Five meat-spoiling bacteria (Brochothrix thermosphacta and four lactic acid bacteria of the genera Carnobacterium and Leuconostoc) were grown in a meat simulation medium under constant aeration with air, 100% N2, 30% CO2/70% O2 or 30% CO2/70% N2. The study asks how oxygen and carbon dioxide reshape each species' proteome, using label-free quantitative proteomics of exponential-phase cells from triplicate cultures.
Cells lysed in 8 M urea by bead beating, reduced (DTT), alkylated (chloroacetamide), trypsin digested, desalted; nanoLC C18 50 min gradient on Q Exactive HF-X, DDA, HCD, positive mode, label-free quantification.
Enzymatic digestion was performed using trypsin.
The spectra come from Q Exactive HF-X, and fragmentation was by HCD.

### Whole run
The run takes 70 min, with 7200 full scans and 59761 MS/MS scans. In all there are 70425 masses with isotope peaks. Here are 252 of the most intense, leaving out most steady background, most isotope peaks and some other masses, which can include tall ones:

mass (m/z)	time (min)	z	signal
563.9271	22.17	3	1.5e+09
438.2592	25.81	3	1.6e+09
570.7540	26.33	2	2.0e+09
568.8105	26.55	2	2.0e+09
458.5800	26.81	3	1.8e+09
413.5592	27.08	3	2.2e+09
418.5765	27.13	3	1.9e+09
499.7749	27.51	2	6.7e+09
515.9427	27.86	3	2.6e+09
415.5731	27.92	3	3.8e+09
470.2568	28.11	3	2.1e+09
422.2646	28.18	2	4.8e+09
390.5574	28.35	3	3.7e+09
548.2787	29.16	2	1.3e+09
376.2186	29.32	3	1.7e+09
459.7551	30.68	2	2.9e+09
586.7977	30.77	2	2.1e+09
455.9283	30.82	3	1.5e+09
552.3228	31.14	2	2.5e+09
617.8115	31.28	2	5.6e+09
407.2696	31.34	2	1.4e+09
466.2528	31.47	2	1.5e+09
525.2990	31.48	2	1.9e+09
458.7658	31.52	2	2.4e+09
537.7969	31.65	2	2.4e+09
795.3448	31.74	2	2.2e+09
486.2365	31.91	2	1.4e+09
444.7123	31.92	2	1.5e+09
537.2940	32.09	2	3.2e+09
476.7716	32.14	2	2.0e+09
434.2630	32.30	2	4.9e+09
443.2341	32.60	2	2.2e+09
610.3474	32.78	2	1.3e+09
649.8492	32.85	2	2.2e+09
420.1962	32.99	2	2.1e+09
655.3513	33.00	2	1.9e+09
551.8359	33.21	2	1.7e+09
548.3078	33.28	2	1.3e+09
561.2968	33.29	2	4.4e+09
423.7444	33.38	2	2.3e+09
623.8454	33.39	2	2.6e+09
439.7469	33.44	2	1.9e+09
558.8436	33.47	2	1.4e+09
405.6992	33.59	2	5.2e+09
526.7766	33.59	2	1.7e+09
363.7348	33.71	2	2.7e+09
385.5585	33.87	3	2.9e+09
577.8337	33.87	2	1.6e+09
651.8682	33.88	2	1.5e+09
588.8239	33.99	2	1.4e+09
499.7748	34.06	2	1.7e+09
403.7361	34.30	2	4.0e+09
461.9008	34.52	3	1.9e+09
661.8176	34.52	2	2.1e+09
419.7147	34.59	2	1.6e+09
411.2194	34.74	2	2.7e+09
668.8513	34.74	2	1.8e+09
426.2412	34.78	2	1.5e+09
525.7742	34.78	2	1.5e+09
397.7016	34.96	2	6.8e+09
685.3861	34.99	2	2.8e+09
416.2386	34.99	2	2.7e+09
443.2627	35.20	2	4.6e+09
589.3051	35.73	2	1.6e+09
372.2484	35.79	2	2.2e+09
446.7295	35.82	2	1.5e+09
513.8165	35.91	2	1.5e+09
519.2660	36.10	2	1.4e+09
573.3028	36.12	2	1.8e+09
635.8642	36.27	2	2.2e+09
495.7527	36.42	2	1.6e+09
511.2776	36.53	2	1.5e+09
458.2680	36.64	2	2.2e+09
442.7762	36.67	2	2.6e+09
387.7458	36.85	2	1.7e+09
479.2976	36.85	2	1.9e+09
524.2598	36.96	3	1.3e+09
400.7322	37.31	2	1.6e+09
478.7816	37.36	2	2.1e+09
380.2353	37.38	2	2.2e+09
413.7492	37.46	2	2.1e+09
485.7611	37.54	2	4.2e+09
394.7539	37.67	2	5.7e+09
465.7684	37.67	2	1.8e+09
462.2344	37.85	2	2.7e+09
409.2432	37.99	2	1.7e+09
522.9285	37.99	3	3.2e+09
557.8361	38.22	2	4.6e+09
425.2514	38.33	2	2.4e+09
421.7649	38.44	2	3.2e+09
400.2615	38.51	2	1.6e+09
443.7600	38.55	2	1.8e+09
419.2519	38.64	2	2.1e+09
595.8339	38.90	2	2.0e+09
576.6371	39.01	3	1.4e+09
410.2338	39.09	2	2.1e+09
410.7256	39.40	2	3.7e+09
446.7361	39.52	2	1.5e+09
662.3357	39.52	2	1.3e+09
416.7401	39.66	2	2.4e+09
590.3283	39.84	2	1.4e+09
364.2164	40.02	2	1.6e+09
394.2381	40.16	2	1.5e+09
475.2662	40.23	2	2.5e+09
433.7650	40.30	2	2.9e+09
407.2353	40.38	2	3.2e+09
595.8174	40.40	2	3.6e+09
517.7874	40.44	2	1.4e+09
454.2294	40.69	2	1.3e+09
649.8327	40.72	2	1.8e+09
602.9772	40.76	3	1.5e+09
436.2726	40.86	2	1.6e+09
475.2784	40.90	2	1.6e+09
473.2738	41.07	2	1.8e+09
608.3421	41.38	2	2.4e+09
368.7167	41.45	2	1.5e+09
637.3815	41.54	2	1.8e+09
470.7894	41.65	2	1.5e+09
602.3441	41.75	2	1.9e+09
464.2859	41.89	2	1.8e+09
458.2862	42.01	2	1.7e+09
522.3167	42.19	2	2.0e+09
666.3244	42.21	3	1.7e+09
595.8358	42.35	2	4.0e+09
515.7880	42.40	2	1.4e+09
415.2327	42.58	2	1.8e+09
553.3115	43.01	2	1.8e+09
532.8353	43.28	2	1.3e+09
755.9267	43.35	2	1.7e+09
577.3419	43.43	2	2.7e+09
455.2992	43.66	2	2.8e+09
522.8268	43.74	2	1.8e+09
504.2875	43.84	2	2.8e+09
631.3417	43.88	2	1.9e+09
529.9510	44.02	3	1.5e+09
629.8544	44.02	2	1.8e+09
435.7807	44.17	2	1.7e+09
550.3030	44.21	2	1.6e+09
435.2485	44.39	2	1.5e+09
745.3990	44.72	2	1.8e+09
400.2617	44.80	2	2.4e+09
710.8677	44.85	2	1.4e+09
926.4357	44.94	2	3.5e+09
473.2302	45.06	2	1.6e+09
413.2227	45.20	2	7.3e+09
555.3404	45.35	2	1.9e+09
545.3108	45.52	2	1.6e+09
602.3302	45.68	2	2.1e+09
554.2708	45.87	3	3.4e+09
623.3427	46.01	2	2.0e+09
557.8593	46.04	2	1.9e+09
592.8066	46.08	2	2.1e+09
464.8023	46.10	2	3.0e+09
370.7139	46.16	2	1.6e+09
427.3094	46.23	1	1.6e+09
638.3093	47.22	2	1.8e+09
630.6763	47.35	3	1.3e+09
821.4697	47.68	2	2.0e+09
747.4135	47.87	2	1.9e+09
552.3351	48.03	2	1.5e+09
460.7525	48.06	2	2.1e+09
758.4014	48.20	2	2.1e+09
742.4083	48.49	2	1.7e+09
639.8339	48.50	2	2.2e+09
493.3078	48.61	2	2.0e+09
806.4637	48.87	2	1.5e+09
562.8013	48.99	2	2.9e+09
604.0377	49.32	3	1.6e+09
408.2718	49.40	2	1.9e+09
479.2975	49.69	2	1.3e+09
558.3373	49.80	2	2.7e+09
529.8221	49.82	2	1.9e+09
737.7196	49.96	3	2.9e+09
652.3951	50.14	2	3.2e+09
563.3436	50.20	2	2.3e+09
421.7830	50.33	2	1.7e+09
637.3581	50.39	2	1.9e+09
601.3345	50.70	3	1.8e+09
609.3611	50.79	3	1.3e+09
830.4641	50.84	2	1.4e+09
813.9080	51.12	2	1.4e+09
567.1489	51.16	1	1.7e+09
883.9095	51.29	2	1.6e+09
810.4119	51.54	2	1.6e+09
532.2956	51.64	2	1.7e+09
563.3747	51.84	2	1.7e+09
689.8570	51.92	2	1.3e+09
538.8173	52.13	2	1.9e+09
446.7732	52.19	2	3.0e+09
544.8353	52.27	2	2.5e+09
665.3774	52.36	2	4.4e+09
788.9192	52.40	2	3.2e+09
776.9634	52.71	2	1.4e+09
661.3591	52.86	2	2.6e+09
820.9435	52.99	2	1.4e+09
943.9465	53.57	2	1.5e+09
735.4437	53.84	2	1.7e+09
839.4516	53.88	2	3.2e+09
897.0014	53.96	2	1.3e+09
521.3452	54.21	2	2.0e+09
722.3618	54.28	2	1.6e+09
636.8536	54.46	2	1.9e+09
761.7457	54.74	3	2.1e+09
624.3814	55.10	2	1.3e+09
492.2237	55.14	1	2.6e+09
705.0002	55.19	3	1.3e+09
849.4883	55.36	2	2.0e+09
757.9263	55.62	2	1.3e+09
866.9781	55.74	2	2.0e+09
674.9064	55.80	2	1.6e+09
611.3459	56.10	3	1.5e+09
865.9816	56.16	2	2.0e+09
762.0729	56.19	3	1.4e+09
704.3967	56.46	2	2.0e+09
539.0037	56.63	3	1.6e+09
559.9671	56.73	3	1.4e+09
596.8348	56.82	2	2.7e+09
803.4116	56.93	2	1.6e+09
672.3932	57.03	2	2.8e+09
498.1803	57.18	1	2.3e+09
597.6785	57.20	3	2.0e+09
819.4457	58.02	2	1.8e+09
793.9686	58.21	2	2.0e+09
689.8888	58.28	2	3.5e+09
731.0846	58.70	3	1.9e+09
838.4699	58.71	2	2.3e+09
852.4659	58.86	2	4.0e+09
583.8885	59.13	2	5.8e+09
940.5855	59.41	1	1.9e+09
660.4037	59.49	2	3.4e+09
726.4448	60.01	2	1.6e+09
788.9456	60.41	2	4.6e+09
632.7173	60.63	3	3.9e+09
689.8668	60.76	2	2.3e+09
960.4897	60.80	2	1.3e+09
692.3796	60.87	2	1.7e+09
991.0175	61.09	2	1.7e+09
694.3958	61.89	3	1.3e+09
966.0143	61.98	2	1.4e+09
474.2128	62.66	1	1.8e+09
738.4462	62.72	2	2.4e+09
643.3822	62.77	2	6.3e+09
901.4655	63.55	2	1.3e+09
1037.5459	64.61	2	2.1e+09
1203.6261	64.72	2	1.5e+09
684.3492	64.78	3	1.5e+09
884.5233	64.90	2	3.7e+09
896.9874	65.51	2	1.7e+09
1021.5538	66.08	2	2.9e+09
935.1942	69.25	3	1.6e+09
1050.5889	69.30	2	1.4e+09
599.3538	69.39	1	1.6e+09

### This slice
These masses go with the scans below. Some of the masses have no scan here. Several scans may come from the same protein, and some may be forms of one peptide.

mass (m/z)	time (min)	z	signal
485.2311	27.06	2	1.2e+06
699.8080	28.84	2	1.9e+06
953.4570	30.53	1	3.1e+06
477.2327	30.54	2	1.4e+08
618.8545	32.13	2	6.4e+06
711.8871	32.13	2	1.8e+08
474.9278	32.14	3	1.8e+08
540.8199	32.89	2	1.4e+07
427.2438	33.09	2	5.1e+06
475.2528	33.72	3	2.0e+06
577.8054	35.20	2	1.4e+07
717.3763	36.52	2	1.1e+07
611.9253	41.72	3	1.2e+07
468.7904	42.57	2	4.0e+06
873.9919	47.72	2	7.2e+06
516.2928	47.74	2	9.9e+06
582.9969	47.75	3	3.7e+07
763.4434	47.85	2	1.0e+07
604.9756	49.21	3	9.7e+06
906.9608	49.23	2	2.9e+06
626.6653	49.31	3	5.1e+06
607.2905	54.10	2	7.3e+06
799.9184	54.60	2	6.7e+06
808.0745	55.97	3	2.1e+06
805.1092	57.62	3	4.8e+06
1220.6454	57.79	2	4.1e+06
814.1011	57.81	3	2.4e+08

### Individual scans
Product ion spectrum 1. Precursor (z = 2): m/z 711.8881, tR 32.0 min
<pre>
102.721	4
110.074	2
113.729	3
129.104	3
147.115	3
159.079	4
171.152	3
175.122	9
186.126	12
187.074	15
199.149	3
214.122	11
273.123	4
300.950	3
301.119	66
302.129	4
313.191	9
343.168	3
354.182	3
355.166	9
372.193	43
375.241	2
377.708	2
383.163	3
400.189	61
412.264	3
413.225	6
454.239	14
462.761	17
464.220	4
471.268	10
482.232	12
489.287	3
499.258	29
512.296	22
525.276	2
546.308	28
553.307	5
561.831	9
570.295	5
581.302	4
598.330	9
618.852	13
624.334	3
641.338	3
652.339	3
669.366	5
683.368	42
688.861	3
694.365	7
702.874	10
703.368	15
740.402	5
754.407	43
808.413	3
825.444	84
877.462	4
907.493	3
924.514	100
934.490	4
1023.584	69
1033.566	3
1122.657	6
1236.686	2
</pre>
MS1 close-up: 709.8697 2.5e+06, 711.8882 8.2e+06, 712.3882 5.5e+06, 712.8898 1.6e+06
Matched peaks:
m/z 175.122: y1 +R
m/z 375.241: y3 +SL
m/z 489.287: y4 +N
m/z 546.308: y5 +G
m/z 683.368: y6 +H
m/z 754.407: y7 +A
m/z 377.708: y7²⁺
m/z 825.444: y8 +A
m/z 413.225: y8²⁺
m/z 924.514: y9 +V
m/z 462.761: y9²⁺
m/z 1023.584: y10 +V
m/z 512.296: y10²⁺
m/z 1122.657: y11 +V
m/z 561.831: y11²⁺
m/z 618.852: y12²⁺ +N
m/z 187.074: b2 +GE
m/z 301.119: b3 +N
m/z 400.189: b4 +V
m/z 499.258: b5 +V
m/z 598.330: b6 +V
m/z 669.366: b7 +A
m/z 740.402: b8 +A
m/z 877.462: b9 +H
m/z 934.490: b10 +G
m/z 808.413: y8-NH3
m/z 907.493: y9-NH3
m/z 383.163: b4-NH3
m/z 482.232: b5-NH3
m/z 581.302: b6-NH3
m/z 652.339: b7-NH3
m/z 159.079: a2
m/z 273.123: a3
m/z 372.193: a4
m/z 702.874: precursor-H2O²⁺
m/z 703.368: precursor-NH3²⁺
m/z 171.152: int. VV-CO
m/z 186.126: int. NV-CO
m/z 199.149: int. VV
m/z 214.122: int. NV
m/z 313.191: int. NVV
m/z 343.168: int. ENV
m/z 412.264: int. NVVV
m/z 110.074: Imm-H
Candidate sequences:
1. GENVVVAAHGNSLR, 0.99
Source protein: 2,3-bisphosphoglycerate-dependent phosphoglycerate mutase (gpmA, A0A1D2LKI9)

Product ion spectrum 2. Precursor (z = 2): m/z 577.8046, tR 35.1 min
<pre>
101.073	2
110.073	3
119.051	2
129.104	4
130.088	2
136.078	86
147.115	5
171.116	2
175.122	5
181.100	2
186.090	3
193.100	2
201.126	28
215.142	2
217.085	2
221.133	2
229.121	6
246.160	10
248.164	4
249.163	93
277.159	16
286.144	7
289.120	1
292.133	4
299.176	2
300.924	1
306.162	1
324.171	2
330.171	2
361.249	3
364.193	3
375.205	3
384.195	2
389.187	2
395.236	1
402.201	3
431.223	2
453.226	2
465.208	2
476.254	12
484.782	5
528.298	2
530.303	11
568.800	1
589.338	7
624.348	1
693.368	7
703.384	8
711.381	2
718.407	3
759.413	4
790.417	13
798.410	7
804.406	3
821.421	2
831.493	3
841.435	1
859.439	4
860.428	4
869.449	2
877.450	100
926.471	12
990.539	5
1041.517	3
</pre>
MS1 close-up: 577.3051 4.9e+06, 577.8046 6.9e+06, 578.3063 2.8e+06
Matched peaks:
m/z 147.115: y1 +K
m/z 530.303: y6
m/z 693.368: y7 +Y
m/z 821.421: y8 +Q
m/z 1041.517: y10 +GY
m/z 171.116: b2 +LG
m/z 129.104: y1-H2O
m/z 130.088: y1-NH3
m/z 201.126: y2-NH3
m/z 804.406: y8-NH3
m/z 568.800: precursor-H2O²⁺
m/z 384.195: int. PGSAA
m/z 389.187: int. QYP
m/z 101.073: Imm-Q
m/z 136.078: Imm-Y
Candidate sequences:
1. LGYQYPGSAAK, 0.95
Source protein: Thiol reductant ABC exporter subunit CydC (cydC, A0A1D2M062)
Likely co-fragmented peptide: YISSNLTEAR (2+), giving y1 175.122, y2 246.160, b2 277.159, b3 364.193, y3 375.205, y4 476.254, y5 589.338, y6 703.384, y7 790.417, y8 877.450, y9 990.539

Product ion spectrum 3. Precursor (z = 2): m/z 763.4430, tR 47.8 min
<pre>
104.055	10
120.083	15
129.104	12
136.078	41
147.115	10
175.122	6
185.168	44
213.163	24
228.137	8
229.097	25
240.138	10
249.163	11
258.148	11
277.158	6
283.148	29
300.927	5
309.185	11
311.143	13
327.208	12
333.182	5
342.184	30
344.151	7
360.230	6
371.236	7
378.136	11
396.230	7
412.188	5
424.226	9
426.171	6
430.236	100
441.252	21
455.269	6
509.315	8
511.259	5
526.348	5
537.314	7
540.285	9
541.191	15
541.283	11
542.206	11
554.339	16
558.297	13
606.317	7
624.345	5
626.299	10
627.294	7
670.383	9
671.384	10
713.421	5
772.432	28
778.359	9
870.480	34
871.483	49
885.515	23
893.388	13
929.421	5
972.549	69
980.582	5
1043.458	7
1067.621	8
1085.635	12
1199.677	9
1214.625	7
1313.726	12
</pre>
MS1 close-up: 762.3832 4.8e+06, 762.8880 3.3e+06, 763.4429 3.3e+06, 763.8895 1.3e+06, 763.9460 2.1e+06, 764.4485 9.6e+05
Matched peaks:
m/z 147.115: y1 +K
m/z 333.182: y3 +GE
m/z 430.236: y4 +P
m/z 558.297: y5 +Q
m/z 671.384: y6 +I
m/z 772.432: y7 +T
m/z 885.515: y8 +L
m/z 972.549: y9 +S
m/z 1085.635: y10 +L
m/z 1199.677: y11 +N
m/z 1313.726: y12 +N
m/z 213.163: b2 +VI
m/z 327.208: b3 +N
m/z 441.252: b4 +N
m/z 554.339: b5 +L
m/z 129.104: y1-H2O
m/z 258.148: y2-H2O
m/z 540.285: y5-H2O
m/z 1067.621: y10-H2O
m/z 424.226: b4-NH3
m/z 537.314: b5-NH3
m/z 624.345: b6-NH3
m/z 185.168: a2
m/z 228.137: int. IN
m/z 229.097: int. NN
m/z 342.184: int. INN
m/z 396.230: int. IQPG
m/z 412.188: int. QPGE
m/z 455.269: int. INNL
Candidate sequences:
1. VINNLSLTIQPGEK, 0.99
Source protein: Thiol reductant ABC exporter subunit CydC (cydC, A0A1D2M062)

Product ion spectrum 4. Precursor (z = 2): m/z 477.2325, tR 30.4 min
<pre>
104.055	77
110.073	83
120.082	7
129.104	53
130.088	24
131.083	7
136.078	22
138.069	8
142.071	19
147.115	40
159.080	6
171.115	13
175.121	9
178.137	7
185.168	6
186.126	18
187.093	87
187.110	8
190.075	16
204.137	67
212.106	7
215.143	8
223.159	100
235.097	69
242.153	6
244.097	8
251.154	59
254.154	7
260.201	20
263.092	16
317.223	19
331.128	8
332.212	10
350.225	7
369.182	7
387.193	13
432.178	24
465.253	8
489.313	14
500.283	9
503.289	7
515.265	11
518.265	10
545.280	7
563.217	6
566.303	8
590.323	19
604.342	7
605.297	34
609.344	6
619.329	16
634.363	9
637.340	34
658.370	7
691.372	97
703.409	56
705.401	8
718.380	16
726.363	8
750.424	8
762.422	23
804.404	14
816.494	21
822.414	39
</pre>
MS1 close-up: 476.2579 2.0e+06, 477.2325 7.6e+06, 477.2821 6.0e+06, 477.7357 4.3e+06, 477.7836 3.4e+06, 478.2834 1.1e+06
Matched peaks:
m/z 147.115: y1 +K
m/z 260.201: y2 +I
m/z 503.289: y4 +NE
m/z 590.323: y5 +S
m/z 691.372: y6 +T
m/z 822.414: y7 +M
m/z 263.092: b2 +MM
m/z 129.104: y1-H2O
m/z 130.088: y1-NH3
m/z 804.404: y7-H2O
m/z 235.097: a2
m/z 331.128: int. SNE
m/z 432.178: int. TSNE
m/z 104.055: Imm-M
Candidate sequences:
1. MMTSNEIK, 0.99
Source protein: 3-hydroxyacyl-[acyl-carrier-protein] dehydratase FabZ (fabZ, A0A1D2K5T4)
Likely co-fragmented peptide: HIVDTAIGK (2+), giving y2 204.137, b2 251.154, y3 317.223, b3 350.225, b4 465.253, y5 489.313, b5 566.303, y6 604.342, b6 637.340, y7 703.409, b7 750.424, y8 816.494

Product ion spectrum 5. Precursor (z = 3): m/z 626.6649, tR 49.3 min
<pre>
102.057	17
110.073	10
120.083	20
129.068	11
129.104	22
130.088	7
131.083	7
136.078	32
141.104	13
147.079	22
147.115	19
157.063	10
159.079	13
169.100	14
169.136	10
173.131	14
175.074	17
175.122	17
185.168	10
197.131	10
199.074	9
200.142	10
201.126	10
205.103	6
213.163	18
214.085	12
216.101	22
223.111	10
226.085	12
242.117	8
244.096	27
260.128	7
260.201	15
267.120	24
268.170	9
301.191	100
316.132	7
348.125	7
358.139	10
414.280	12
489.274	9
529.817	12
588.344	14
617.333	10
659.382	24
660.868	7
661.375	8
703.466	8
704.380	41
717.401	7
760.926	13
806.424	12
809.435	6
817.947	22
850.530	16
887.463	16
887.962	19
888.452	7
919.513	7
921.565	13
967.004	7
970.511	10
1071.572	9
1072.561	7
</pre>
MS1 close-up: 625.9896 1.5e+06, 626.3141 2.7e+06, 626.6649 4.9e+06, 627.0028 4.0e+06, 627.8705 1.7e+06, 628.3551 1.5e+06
Matched peaks:
m/z 175.122: y1 +R
m/z 850.530: y7
m/z 921.565: y8 +A
m/z 529.817: y9²⁺ +H
m/z 660.868: y11²⁺ +FD
m/z 704.380: y12²⁺ +S
m/z 760.926: y13²⁺ +I
m/z 817.947: y14²⁺ +N
m/z 244.096: b2 +NE
m/z 358.139: b3 +N
m/z 200.142: y3-NH3²⁺
m/z 809.435: y14-NH3²⁺
m/z 226.085: b2-H2O
m/z 216.101: a2
m/z 102.057: Imm-E
m/z 110.073: Imm-H
m/z 120.083: Imm-F
m/z 661.375: y11²⁺ isotope
Candidate sequences:
1. NENISFDHAFTSVLKR, 0.99
Source protein: 2,3-bisphosphoglycerate-dependent phosphoglycerate mutase (gpmA, A0A1D2LKI9)

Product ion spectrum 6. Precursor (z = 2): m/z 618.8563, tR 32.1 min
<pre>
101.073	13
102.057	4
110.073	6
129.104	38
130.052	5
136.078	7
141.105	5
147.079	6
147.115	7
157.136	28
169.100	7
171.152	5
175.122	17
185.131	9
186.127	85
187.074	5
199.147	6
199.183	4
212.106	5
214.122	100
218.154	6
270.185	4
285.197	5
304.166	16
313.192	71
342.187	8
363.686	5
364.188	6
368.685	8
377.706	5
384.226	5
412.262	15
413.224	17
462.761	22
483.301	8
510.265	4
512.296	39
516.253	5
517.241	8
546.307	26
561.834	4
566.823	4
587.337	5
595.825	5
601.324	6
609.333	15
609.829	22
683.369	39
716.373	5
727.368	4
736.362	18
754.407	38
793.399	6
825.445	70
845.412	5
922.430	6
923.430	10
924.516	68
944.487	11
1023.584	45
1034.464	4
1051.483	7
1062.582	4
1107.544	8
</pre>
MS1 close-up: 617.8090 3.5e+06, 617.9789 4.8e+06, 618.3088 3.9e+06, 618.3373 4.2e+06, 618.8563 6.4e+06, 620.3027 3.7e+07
Compared with scan 1, this peptide measures about 186.06 Da lighter. The two peak together, so the shorter may have broken off the longer in the ion source. Shared peaks include that scan's y7²⁺, y8, y8²⁺, y9, y9²⁺, y10, y10²⁺ and y11²⁺. Shifted by that mass: that scan's b4 to 214.122 (b2 here), b5 to 313.192 (b3 here), b6 to 412.262 (b4 here), b7 to 483.301 (b5 here).
Matched peaks:
m/z 175.122: y1 +R
m/z 546.307: y5
m/z 683.369: y6 +H
m/z 342.187: y6²⁺
m/z 754.407: y7 +A
m/z 377.706: y7²⁺
m/z 825.445: y8 +A
m/z 413.224: y8²⁺
m/z 924.516: y9 +V
m/z 462.761: y9²⁺
m/z 1023.584: y10 +V
m/z 512.296: y10²⁺
m/z 561.834: y11²⁺ +V
m/z 214.122: b2 +NV
m/z 313.192: b3 +V
m/z 412.262: b4 +V
m/z 483.301: b5 +A
m/z 1062.582: b11
m/z 186.127: a2
m/z 285.197: a3
m/z 171.152: int. VV-CO
m/z 199.147: int. VV
m/z 270.185: int. VVA
m/z 110.073: Imm-H
Candidate sequences:
1. NVVVAAHGNSLR, 0.99
Source protein: 2,3-bisphosphoglycerate-dependent phosphoglycerate mutase (gpmA, A0A1D2LKI9)

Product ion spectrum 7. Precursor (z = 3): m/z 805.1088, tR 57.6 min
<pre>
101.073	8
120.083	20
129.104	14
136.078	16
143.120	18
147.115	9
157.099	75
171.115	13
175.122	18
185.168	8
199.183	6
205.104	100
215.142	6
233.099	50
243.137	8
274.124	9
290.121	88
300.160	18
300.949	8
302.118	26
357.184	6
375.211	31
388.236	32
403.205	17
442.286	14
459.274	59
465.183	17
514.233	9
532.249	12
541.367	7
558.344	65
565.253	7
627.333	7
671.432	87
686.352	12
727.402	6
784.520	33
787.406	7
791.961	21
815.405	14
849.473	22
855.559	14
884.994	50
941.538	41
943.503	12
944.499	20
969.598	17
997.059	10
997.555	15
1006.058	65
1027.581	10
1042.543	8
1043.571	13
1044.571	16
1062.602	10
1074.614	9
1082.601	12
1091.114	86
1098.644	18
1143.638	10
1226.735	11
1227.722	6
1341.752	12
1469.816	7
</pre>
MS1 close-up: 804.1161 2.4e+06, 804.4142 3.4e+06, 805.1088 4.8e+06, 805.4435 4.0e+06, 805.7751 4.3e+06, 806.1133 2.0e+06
Matched peaks:
m/z 175.122: y1 +R
m/z 388.236: y4 +GGV
m/z 459.274: y5 +A
m/z 558.344: y6 +V
m/z 671.432: y7 +L
m/z 784.520: y8 +I
m/z 855.559: y9 +A
m/z 969.598: y10 +N
m/z 1098.644: y11 +E
m/z 1226.735: y12 +K
m/z 1469.816: y14 +QD
m/z 791.961: y15²⁺ +L
m/z 849.473: y16²⁺ +D
m/z 884.994: y17²⁺ +A
m/z 941.538: y18²⁺ +L
m/z 1006.058: y19²⁺ +E
m/z 1062.602: y20²⁺ +I
m/z 1091.114: y21²⁺ +G
m/z 233.099: b2 +TM
m/z 290.121: b3 +G
m/z 403.205: b4 +I
m/z 532.249: b5 +E
m/z 815.405: b15²⁺
m/z 997.059: y19-H2O²⁺
m/z 997.555: y19-NH3²⁺
m/z 1082.601: y21-NH3²⁺
m/z 205.104: a2
m/z 375.211: a4
m/z 129.104: int. GV-CO
m/z 143.120: int. GI-CO
m/z 157.099: int. GV
m/z 171.115: int. GI
m/z 215.142: int. IE-CO
m/z 243.137: int. IE
m/z 300.160: int. GIE
m/z 357.184: int. DLQ
m/z 101.073: Imm-Q
Candidate sequences:
1. TMGIELADLQDKENAILVAGGVR, 0.99
Source protein: RNA polymerase subunit sigma-70 (deoR, A0A1D2LIC1)

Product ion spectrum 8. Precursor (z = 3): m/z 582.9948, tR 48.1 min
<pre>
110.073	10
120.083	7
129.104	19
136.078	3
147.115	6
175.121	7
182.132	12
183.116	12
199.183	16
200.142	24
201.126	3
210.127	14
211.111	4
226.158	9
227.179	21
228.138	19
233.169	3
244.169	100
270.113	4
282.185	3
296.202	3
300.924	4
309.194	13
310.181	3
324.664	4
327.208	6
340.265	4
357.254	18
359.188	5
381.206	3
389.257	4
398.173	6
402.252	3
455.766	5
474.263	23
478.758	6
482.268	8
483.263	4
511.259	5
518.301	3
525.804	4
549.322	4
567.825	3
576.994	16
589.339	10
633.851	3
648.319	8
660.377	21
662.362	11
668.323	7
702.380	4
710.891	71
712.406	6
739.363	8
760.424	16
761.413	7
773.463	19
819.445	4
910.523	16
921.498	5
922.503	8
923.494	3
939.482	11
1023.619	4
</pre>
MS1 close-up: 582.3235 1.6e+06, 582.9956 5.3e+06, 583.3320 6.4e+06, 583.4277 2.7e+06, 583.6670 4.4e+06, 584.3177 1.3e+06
Matched peaks:
m/z 175.121: y1 +R
m/z 389.257: y3 +IT
m/z 518.301: y4 +E
m/z 589.339: y5 +A
m/z 660.377: y6 +A
m/z 773.463: y7 +L
m/z 910.523: y8 +H
m/z 455.766: y8²⁺
m/z 633.851: y11²⁺ +DQL
m/z 662.362: y12²⁺ +G
m/z 710.891: y13²⁺ +P
m/z 474.263: y13³⁺
m/z 760.424: y14²⁺ +V
m/z 228.138: b2 +QV
m/z 327.208: b3 +V
m/z 567.825: y10-NH3²⁺
m/z 702.380: y13-NH3²⁺
m/z 210.127: b2-H2O
m/z 211.111: b2-NH3
m/z 309.194: b3-H2O
m/z 310.181: b3-NH3
m/z 819.445: b8-H2O
m/z 478.758: b9-H2O²⁺
m/z 200.142: a2
m/z 576.994: precursor-H2O³⁺
m/z 270.113: int. PGD
m/z 296.202: int. VVP
m/z 398.173: int. PGDQ
m/z 511.259: int. PGDQL
m/z 648.319: int. PGDQLH
m/z 110.073: Imm-H
Candidate sequences:
1. QVVPGDQLHLAAEITR, 0.99
Source protein: 3-hydroxyacyl-[acyl-carrier-protein] dehydratase FabZ (fabZ, A0A1D2K5T4)

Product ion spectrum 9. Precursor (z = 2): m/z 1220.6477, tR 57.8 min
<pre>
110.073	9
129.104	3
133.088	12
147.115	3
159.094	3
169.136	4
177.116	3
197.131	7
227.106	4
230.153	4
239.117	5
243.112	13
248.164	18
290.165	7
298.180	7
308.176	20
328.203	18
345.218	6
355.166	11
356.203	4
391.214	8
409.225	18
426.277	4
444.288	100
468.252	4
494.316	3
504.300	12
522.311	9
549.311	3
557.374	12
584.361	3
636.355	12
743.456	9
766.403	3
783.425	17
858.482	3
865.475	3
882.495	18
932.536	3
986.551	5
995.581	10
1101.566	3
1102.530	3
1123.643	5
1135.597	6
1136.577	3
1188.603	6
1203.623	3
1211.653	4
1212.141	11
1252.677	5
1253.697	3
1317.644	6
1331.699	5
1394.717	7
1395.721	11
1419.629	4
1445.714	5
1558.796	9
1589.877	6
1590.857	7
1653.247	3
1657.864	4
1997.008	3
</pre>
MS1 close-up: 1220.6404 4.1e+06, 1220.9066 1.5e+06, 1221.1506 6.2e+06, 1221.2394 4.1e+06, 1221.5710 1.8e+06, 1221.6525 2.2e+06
Matched peaks:
m/z 147.115: y1 +K
m/z 248.164: y2 +T
m/z 444.288: y4 +PV
m/z 557.374: y5 +L
m/z 743.456: y6 +W
m/z 858.482: y7 +D
m/z 986.551: y8 +Q
m/z 1101.566: y9 +D
m/z 1188.603: y10 +S
m/z 1317.644: y11 +E
m/z 1445.714: y12 +Q
m/z 1558.796: y13 +L
m/z 1657.864: y14 +V
m/z 1135.597: y19²⁺
m/z 308.176: b3 +AVH
m/z 409.225: b4 +T
m/z 522.311: b5 +L
m/z 636.355: b6 +N
m/z 783.425: b7 +F
m/z 882.495: b8 +V
m/z 995.581: b9 +L
m/z 1123.643: b10 +Q
m/z 1252.677: b11 +E
m/z 1997.008: b17
m/z 129.104: y1-H2O
m/z 230.153: y2-H2O
m/z 426.277: y4-H2O
m/z 290.165: b3-H2O
m/z 391.214: b4-H2O
m/z 504.300: b5-H2O
m/z 766.403: b7-NH3
m/z 865.475: b8-NH3
m/z 494.316: a5
m/z 1212.141: precursor-NH3²⁺
m/z 169.136: int. PV-CO
m/z 197.131: int. PV
m/z 239.117: int. HT
m/z 298.180: int. PVT
m/z 110.073: Imm-H
m/z 159.094: Imm-W
Candidate sequences:
1. AVHTLNFVLQESDQDWLPVTK, 0.99
Source protein: 2,3-bisphosphoglycerate-dependent phosphoglycerate mutase (gpmA, A0A1D2LKI9)

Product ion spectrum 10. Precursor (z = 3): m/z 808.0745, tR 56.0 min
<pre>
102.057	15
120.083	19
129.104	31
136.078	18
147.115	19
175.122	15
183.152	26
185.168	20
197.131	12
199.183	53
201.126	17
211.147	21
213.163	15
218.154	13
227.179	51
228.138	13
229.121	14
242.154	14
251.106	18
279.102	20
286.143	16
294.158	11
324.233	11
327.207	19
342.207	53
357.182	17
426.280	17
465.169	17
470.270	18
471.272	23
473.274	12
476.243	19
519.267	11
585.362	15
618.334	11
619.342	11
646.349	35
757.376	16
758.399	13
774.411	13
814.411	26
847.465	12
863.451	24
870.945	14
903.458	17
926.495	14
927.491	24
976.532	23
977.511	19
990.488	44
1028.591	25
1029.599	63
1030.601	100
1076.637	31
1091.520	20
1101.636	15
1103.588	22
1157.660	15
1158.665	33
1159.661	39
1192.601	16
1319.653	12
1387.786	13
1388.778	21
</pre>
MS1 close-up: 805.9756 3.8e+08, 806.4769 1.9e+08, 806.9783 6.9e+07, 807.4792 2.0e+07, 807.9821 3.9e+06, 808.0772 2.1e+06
Matched peaks:
m/z 147.115: y1 +K
m/z 218.154: y2 +A
m/z 476.243: y4 +EE
m/z 646.349: y6 +GI
m/z 774.411: y7 +Q
m/z 903.458: y8 +E
m/z 990.488: y9 +S
m/z 847.465: b7
m/z 1319.653: b11
m/z 129.104: y1-H2O
m/z 201.126: y2-NH3
m/z 757.376: y7-NH3
m/z 102.057: Imm-E
m/z 120.083: Imm-F
Candidate sequences:
1. KNLFTGWEDVELSEQGIEEAK, 0.90
Source protein: 2,3-bisphosphoglycerate-dependent phosphoglycerate mutase (gpmA, A0A1D2LKI9)

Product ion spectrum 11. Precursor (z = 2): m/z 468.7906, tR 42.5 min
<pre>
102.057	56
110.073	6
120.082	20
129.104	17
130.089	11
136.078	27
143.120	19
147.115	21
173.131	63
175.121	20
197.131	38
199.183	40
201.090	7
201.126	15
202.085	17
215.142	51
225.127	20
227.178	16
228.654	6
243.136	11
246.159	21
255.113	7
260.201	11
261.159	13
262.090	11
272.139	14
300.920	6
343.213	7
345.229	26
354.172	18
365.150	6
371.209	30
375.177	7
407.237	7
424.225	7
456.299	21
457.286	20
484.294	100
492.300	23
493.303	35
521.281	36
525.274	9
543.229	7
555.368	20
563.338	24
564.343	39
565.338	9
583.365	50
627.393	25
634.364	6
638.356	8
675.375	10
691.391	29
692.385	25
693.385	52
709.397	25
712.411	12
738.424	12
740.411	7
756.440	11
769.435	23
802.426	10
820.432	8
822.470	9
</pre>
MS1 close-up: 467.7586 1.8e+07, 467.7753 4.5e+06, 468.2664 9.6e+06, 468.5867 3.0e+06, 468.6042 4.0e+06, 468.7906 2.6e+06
Matched peaks:
m/z 147.115: y1 +K
m/z 638.356: y5
m/z 709.397: y6 +A
m/z 227.178: b2 +LL
m/z 129.104: y1-H2O
m/z 130.089: y1-NH3
m/z 457.286: y4-H2O
m/z 691.391: y6-H2O
m/z 199.183: a2
m/z 102.057: Imm-E
m/z 136.078: Imm-Y
Candidate sequences:
1. LLAYAKEK as its M+1 isotope, 0.65
Source protein: RNA polymerase subunit sigma-70 (deoR, A0A1D2LIC1), if the peptide is right

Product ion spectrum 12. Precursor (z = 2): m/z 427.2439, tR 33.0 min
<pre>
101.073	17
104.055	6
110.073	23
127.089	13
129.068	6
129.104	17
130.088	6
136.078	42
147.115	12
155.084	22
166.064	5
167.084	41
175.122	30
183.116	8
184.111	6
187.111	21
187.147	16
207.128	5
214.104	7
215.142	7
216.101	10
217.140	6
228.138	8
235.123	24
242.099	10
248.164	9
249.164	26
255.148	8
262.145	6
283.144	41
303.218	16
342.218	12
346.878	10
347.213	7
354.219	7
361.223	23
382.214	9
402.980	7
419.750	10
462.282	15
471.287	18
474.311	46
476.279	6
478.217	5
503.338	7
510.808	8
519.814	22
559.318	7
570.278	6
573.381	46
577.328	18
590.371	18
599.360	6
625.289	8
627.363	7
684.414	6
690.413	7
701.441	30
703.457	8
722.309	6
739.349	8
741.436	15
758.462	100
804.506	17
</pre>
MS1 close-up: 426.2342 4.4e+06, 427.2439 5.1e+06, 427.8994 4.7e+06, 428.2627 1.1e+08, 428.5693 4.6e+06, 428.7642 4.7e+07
Matched peaks:
m/z 147.115: y1 +K
m/z 248.164: y2 +T
m/z 577.328: y5 +ESI
m/z 690.413: y6 +I
m/z 130.088: y1-NH3
m/z 559.318: y5-H2O
m/z 249.164: a2
m/z 136.078: Imm-Y
Candidate sequences:
1. YIESITK, 0.60
Source protein: RNA polymerase subunit sigma-70 (deoR, A0A1D2LIC1), if the peptide is right

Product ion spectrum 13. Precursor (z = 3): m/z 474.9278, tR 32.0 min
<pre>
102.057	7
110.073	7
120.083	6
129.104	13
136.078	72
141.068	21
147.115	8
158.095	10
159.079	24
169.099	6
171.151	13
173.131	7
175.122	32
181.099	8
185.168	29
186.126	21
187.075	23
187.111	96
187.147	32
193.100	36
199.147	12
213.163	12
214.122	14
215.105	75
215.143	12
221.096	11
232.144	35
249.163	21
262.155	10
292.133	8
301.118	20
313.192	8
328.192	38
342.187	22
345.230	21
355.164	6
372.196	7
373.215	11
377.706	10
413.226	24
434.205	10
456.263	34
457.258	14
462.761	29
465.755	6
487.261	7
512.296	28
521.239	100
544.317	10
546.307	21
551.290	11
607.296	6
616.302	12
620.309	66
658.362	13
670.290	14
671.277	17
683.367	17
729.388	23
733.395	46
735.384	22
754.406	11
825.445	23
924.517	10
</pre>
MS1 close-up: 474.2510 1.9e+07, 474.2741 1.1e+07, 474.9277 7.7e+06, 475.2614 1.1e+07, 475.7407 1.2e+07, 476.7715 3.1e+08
Same neutral mass as scan 1, at another charge and at about the same time. Recurring here: scan 1's y6, y7, y7²⁺, y8, y8²⁺, y9, y9²⁺ and y10²⁺.
Matched peaks:
m/z 175.122: y1 +R
m/z 546.307: y5
m/z 683.367: y6 +H
m/z 342.187: y6²⁺
m/z 754.406: y7 +A
m/z 377.706: y7²⁺
m/z 825.445: y8 +A
m/z 413.226: y8²⁺
m/z 924.517: y9 +V
m/z 462.761: y9²⁺
m/z 512.296: y10²⁺ +V
m/z 187.075: b2 +GE
m/z 301.118: b3 +N
m/z 158.095: y1-NH3
m/z 159.079: a2
m/z 313.192: int. NVV
m/z 372.196: int. GNSL
m/z 102.057: Imm-E
m/z 110.073: Imm-H
Candidate sequences:
1. GENVVVAAHGNSLR, 0.99
Source protein: 2,3-bisphosphoglycerate-dependent phosphoglycerate mutase (gpmA, A0A1D2LKI9)
Likely co-fragmented peptide: DVLVSSDGR (2+), giving b2 215.105, y2 232.144, b3 328.192, y4 434.205, y5 521.239, y6 620.309, y7 733.395

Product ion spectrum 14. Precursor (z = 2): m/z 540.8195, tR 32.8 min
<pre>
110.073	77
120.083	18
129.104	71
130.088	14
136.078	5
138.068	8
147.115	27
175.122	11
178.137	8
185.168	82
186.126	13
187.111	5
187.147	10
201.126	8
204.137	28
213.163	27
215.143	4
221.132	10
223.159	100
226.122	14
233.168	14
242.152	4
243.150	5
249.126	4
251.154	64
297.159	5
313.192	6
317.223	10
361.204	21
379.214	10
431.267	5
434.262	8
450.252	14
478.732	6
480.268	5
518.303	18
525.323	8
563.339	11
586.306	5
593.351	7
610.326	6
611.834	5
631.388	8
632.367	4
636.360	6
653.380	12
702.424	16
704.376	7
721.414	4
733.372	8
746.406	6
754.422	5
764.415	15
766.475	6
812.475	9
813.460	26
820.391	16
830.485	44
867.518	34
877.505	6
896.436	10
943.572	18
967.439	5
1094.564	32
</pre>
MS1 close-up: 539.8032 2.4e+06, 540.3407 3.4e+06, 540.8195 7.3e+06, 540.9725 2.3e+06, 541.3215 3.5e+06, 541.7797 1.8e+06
Matched peaks:
m/z 147.115: y1 +K
m/z 204.137: y2 +G
m/z 317.223: y3 +L
m/z 431.267: y4 +N
m/z 518.303: y5 +S
m/z 631.388: y6 +I
m/z 702.424: y7 +A
m/z 830.485: y8 +Q
m/z 943.572: y9 +I
m/z 251.154: b2 +HI
m/z 379.214: b3 +Q
m/z 450.252: b4 +A
m/z 563.339: b5 +I
m/z 764.415: b7 +SN
m/z 877.505: b8 +L
m/z 129.104: y1-H2O
m/z 130.088: y1-NH3
m/z 186.126: y2-H2O
m/z 187.111: y2-NH3
m/z 812.475: y8-H2O
m/z 813.460: y8-NH3
m/z 361.204: b3-H2O
m/z 632.367: b6-H2O
m/z 746.406: b7-H2O
m/z 223.159: a2
m/z 201.126: int. IS
m/z 242.152: int. IQ
m/z 313.192: int. IQA
m/z 110.073: Imm-H
Candidate sequences:
1. HIQAISNLGK, 0.99
Source protein: RNA polymerase subunit sigma-70 (deoR, A0A1D2LIC1)

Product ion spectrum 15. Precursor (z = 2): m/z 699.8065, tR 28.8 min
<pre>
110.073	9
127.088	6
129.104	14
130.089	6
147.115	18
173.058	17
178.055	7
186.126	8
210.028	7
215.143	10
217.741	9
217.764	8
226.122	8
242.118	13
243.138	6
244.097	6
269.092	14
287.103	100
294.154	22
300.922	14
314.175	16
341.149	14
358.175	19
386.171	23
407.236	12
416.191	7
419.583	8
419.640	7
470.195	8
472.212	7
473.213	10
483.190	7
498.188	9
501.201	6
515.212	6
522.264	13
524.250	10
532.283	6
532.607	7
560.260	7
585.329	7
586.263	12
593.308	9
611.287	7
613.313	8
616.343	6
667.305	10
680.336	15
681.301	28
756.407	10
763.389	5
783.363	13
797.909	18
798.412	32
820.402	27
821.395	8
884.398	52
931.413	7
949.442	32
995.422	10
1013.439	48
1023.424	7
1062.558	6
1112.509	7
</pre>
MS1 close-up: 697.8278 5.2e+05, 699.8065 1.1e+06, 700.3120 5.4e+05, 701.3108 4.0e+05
Matched peaks:
m/z 147.115: y1 +K
m/z 294.154: y2 +M(+15.99)
m/z 407.236: y3 +I
m/z 522.264: y4 +D
m/z 593.308: y5 +A
m/z 680.336: y6 +S
m/z 884.398: y8 +GM(+15.99)
m/z 1013.439: y9 +E
m/z 1112.509: y10 +V
m/z 173.058: b2 +DG
m/z 287.103: b3 +N
m/z 386.171: b4 +V
m/z 515.212: b5 +E
m/z 129.104: y1-H2O
m/z 130.089: y1-NH3
m/z 820.402: y8-CH4SO
m/z 949.442: y9-CH4SO
m/z 995.422: y9-H2O
m/z 269.092: b3-H2O
m/z 498.188: b5-NH3
m/z 358.175: a4
Candidate sequences:
1. DGNVEGM(+15.99)SADIM(+15.99)K, 0.99
Source protein: Copper-sensing transcriptional repressor CsoR (csoR, A0A1D2K309)

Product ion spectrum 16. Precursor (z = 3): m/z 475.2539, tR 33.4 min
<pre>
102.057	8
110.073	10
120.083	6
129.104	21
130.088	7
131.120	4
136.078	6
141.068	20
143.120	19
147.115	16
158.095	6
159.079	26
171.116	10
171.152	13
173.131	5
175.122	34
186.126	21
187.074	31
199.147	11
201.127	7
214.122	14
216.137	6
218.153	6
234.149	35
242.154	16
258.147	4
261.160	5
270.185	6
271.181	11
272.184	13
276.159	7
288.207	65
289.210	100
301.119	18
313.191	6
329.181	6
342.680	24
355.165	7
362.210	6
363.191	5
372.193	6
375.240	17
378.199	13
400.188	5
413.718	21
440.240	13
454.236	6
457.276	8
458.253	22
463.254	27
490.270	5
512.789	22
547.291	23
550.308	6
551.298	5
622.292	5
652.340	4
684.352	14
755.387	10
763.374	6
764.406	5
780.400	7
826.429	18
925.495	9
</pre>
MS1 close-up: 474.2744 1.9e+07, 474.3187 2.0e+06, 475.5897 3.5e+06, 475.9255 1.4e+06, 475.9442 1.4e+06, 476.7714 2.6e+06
Compared with scan 1, the neutral mass is about 0.98 Da heavier. The peaks in common include that scan's b2, b3, b4, y1 and y3. Shifted by that mass, divided by the ion's charge: that scan's y4 to 490.270, y5 to 547.291, y6 to 684.352, y7 to 755.387, y7²⁺ to 378.199.
Matched peaks:
m/z 175.122: y1 +R
m/z 288.207: y2 +L
m/z 375.240: y3 +S
m/z 490.270: y4 +N(+0.98)
m/z 547.291: y5 +G
m/z 684.352: y6 +H
m/z 342.680: y6²⁺
m/z 755.387: y7 +A
m/z 378.199: y7²⁺
m/z 826.429: y8 +A
m/z 413.718: y8²⁺
m/z 925.495: y9 +V
m/z 463.254: y9²⁺
m/z 512.789: y10²⁺ +V
m/z 187.074: b2 +GE
m/z 301.119: b3 +N
m/z 400.188: b4 +V
m/z 158.095: y1-NH3
m/z 271.181: y2-NH3
m/z 652.340: b7-NH3
m/z 159.079: a2
m/z 372.193: a4
m/z 143.120: int. VA-CO
m/z 171.116: int. VA
m/z 171.152: int. VV-CO
m/z 173.131: int. SL-CO
m/z 186.126: int. NV-CO
m/z 199.147: int. VV
m/z 201.127: int. SL
m/z 214.122: int. NV
m/z 242.154: int. VAA
m/z 270.185: int. VVA
m/z 313.191: int. NVV
m/z 102.057: Imm-E
m/z 110.073: Imm-H
Candidate sequences:
1. GENVVVAAHGN(+0.98)SLR, 0.99
Source protein: 2,3-bisphosphoglycerate-dependent phosphoglycerate mutase (gpmA, A0A1D2LKI9)

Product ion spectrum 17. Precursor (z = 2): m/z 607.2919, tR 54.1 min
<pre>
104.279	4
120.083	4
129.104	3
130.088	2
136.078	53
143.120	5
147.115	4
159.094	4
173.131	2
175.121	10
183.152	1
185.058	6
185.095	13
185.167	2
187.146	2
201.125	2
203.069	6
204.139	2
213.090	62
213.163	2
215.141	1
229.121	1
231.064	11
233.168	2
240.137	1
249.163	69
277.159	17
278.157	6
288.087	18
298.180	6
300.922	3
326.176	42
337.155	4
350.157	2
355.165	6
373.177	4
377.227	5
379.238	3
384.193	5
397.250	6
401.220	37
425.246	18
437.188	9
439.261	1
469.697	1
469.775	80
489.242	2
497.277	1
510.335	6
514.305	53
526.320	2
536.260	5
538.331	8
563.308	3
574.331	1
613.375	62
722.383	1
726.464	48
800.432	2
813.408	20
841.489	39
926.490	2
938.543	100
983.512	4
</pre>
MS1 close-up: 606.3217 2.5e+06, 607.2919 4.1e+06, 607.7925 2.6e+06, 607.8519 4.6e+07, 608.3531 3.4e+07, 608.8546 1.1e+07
Matched peaks:
m/z 147.115: y1 +K
m/z 278.157: y2 +M
m/z 377.227: y3 +V
m/z 563.308: y4 +W
m/z 813.408: y6 +SY
m/z 926.490: y7 +I
m/z 983.512: y8 +G
m/z 231.064: b2 +DD
m/z 288.087: b3 +G
m/z 129.104: y1-H2O
m/z 130.088: y1-NH3
m/z 203.069: a2
m/z 136.078: Imm-Y
m/z 159.094: Imm-W
Candidate sequences:
1. DDGISYWVMK, 0.99
Source protein: N-acetyltransferase (CNY62_09515, A0A291KI78)

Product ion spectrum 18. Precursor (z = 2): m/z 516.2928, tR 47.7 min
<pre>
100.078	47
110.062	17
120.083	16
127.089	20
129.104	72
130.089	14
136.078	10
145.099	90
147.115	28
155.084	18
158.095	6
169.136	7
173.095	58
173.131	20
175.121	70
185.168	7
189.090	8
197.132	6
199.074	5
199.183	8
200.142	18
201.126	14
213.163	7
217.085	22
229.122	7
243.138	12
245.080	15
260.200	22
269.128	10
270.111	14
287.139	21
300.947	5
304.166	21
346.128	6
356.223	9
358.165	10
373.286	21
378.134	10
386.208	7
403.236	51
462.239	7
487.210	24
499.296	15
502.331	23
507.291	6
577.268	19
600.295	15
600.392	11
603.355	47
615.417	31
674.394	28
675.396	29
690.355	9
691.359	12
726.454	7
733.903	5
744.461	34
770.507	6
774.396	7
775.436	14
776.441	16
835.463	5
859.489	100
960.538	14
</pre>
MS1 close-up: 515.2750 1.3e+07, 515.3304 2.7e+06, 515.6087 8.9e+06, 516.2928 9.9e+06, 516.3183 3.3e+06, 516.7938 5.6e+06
Matched peaks:
m/z 147.115: y1 +K
m/z 260.200: y2 +L
m/z 373.286: y3 +L
m/z 502.331: y4 +E
m/z 615.417: y5 +I
m/z 744.461: y6 +E
m/z 859.489: y7 +D
m/z 173.095: b2 +TA
m/z 129.104: y1-H2O
m/z 130.089: y1-NH3
m/z 726.454: y6-H2O
m/z 155.084: b2-H2O
m/z 270.111: b3-H2O
m/z 145.099: a2
m/z 507.291: precursor-H2O²⁺
m/z 356.223: int. IEL
m/z 358.165: int. DEI
m/z 487.210: int. DEIE
Candidate sequences:
1. TADEIELLK, 0.98
Source protein: RNA polymerase subunit sigma-70 (deoR, A0A1D2LIC1)

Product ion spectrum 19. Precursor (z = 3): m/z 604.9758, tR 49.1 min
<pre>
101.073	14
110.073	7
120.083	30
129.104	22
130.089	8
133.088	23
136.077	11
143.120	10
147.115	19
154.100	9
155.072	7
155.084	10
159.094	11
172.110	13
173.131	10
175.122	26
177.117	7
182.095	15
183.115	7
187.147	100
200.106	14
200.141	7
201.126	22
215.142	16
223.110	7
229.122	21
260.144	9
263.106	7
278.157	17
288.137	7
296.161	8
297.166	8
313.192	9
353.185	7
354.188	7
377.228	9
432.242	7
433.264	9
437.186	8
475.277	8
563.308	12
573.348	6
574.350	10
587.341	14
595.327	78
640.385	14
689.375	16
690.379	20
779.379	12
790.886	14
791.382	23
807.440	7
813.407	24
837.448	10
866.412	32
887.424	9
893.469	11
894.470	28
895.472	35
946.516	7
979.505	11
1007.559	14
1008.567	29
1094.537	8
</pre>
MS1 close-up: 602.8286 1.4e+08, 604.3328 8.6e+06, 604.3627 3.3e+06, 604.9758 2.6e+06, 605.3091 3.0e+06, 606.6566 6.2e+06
Relative to scan 17, this peptide measures about 599.34 Da heavier. The peaks in common include scan 17's y1, y2, y3, y4 and y6. Shifted by that mass: that scan's b3 to 887.424 (b8 here).
Matched peaks:
m/z 147.115: y1 +K
m/z 278.157: y2 +M
m/z 377.228: y3 +V
m/z 563.308: y4 +W
m/z 813.407: y6 +SY
m/z 215.142: b2 +TI
m/z 887.424: b8
m/z 129.104: y1-H2O
m/z 130.089: y1-NH3
m/z 260.144: y2-H2O
m/z 790.886: y13-H2O²⁺
m/z 791.382: y13-NH3²⁺
m/z 187.147: a2
m/z 437.186: int. SYW
m/z 101.073: Imm-Q
m/z 136.077: Imm-Y
m/z 159.094: Imm-W
Candidate sequences:
1. TIQEKDDGISYWVMK, 0.99
Source protein: N-acetyltransferase (CNY62_09515, A0A291KI78)

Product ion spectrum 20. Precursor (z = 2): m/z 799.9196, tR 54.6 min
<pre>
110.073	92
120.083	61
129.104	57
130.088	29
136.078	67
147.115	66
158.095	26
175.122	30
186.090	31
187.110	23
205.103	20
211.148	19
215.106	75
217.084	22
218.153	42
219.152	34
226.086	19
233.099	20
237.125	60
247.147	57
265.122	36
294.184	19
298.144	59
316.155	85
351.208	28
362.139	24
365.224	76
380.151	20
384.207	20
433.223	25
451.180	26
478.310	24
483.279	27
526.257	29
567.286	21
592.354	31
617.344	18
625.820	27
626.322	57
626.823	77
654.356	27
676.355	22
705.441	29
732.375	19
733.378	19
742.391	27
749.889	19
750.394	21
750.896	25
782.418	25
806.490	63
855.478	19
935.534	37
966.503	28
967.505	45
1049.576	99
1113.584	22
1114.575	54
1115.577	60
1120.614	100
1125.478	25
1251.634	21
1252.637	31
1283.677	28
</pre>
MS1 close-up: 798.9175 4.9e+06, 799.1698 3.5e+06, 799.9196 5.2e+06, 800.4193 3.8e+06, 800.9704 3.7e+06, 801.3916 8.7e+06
Matched peaks:
m/z 147.115: y1 +K
m/z 218.153: y2 +A
m/z 365.224: y3 +F
m/z 478.310: y4 +I
m/z 592.354: y5 +N
m/z 705.441: y6 +L
m/z 806.490: y7 +T
m/z 935.534: y8 +E
m/z 1049.576: y9 +N
m/z 1120.614: y10 +A
m/z 1283.677: y11 +Y
m/z 215.106: b2 +VD
m/z 316.155: b3 +T
m/z 129.104: y1-H2O
m/z 130.088: y1-NH3
m/z 298.144: b3-H2O
m/z 187.110: a2
m/z 158.095: int. AN-CO
m/z 186.090: int. AN
m/z 217.084: int. DT
m/z 237.125: int. TY-CO
m/z 265.122: int. TY
m/z 362.139: int. DTY-H2O
m/z 380.151: int. DTY
m/z 120.083: Imm-F
m/z 136.078: Imm-Y
Candidate sequences:
1. VDTYANETLNIFAK, 0.99
Source protein: RNA polymerase subunit sigma-70 (deoR, A0A1D2LIC1)

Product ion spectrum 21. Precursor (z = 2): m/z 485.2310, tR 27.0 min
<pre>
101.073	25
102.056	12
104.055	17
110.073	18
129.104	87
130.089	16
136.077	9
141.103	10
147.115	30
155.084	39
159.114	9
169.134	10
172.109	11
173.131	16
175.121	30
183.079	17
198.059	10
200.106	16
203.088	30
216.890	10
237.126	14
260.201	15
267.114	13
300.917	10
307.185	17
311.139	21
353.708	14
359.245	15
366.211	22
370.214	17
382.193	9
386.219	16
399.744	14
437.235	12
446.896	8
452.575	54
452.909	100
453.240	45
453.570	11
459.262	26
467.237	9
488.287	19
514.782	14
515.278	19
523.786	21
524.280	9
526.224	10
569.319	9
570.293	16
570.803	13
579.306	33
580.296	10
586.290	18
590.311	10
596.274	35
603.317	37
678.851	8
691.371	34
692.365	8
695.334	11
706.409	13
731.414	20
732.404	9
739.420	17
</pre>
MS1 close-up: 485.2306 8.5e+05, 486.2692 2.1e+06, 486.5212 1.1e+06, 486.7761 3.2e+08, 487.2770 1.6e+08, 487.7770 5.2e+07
Relative to scan 4, this peptide measures about 16.00 Da heavier. Shared peaks include scan 4's y1, y2, y5 and y6.
Matched peaks:
m/z 147.115: y1 +K
m/z 260.201: y2 +I
m/z 590.311: y5 +SNE
m/z 691.371: y6 +T
m/z 130.089: y1-NH3
m/z 102.056: Imm-E
m/z 104.055: Imm-M
Candidate sequences:
1. M(+15.99)MTSNEIK, 0.65
2. MM(+15.99)TSNEIK, 0.25
Same sequence; the site is what is uncertain.
Source protein: 3-hydroxyacyl-[acyl-carrier-protein] dehydratase FabZ (fabZ, A0A1D2K5T4)

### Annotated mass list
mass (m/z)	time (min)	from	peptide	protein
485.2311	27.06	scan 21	M(+15.99)MTSNEIK (site uncertain)	fabZ
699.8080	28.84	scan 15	DGNVEGM(+15.99)SADIM(+15.99)K	csoR
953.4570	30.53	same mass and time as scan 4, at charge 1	MMTSNEIK	fabZ
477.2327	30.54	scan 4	MMTSNEIK	fabZ
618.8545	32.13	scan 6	NVVVAAHGNSLR	gpmA
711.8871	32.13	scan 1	GENVVVAAHGNSLR	gpmA
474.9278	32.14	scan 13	GENVVVAAHGNSLR	gpmA
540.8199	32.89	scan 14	HIQAISNLGK	deoR
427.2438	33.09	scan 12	YIESITK (uncertain)	deoR, if the peptide is right
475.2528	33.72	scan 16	GENVVVAAHGN(+0.98)SLR	gpmA
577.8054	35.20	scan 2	LGYQYPGSAAK	cydC
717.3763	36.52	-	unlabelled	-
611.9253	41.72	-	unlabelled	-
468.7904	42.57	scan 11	LLAYAKEK as its M+1 isotope (uncertain)	deoR, if the peptide is right
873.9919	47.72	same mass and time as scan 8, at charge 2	QVVPGDQLHLAAEITR	fabZ
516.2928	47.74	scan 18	TADEIELLK	deoR
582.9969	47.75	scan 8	QVVPGDQLHLAAEITR	fabZ
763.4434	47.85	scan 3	VINNLSLTIQPGEK	cydC
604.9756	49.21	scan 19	TIQEKDDGISYWVMK	N-acetyltransferase (A0A291KI78)
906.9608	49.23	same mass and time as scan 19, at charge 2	TIQEKDDGISYWVMK	N-acetyltransferase (A0A291KI78)
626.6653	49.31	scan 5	NENISFDHAFTSVLKR	gpmA
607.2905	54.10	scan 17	DDGISYWVMK	N-acetyltransferase (A0A291KI78)
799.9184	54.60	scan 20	VDTYANETLNIFAK	deoR
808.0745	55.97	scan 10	KNLFTGWEDVELSEQGIEEAK	gpmA
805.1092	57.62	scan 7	TMGIELADLQDKENAILVAGGVR	deoR
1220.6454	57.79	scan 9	AVHTLNFVLQESDQDWLPVTK	gpmA
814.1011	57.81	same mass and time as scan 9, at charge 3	AVHTLNFVLQESDQDWLPVTK	gpmA

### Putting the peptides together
- Scans 1, 5, 6, 9, 10, 13 and 16: 5 peptides of 2,3-bisphosphoglycerate-dependent phosphoglycerate mutase (gpmA, A0A1D2LKI9). These scans cover residues 16-36, 44-80 and 173-186 of its 228 residues.
- Scans 2 and 3: 2 peptides of Thiol reductant ABC exporter subunit CydC (cydC, A0A1D2M062). These scans cover residues 346-370 of its 584 residues.
- Scans 4, 8 and 21: 2 peptides of 3-hydroxyacyl-[acyl-carrier-protein] dehydratase FabZ (fabZ, A0A1D2K5T4). These scans cover residues 1-8 and 95-110 of its 141 residues.
- Scans 7, 14, 18 and 20: 4 peptides of RNA polymerase subunit sigma-70 (deoR, A0A1D2LIC1). These scans cover residues 149-162, 191-200, 225-233 and 260-282 of its 314 residues. Scans 11 and 12 may belong here too.
- Scans 17 and 19: 2 peptides of N-acetyltransferase (CNY62_09515, A0A291KI78). These scans cover residues 124-138 of its 141 residues.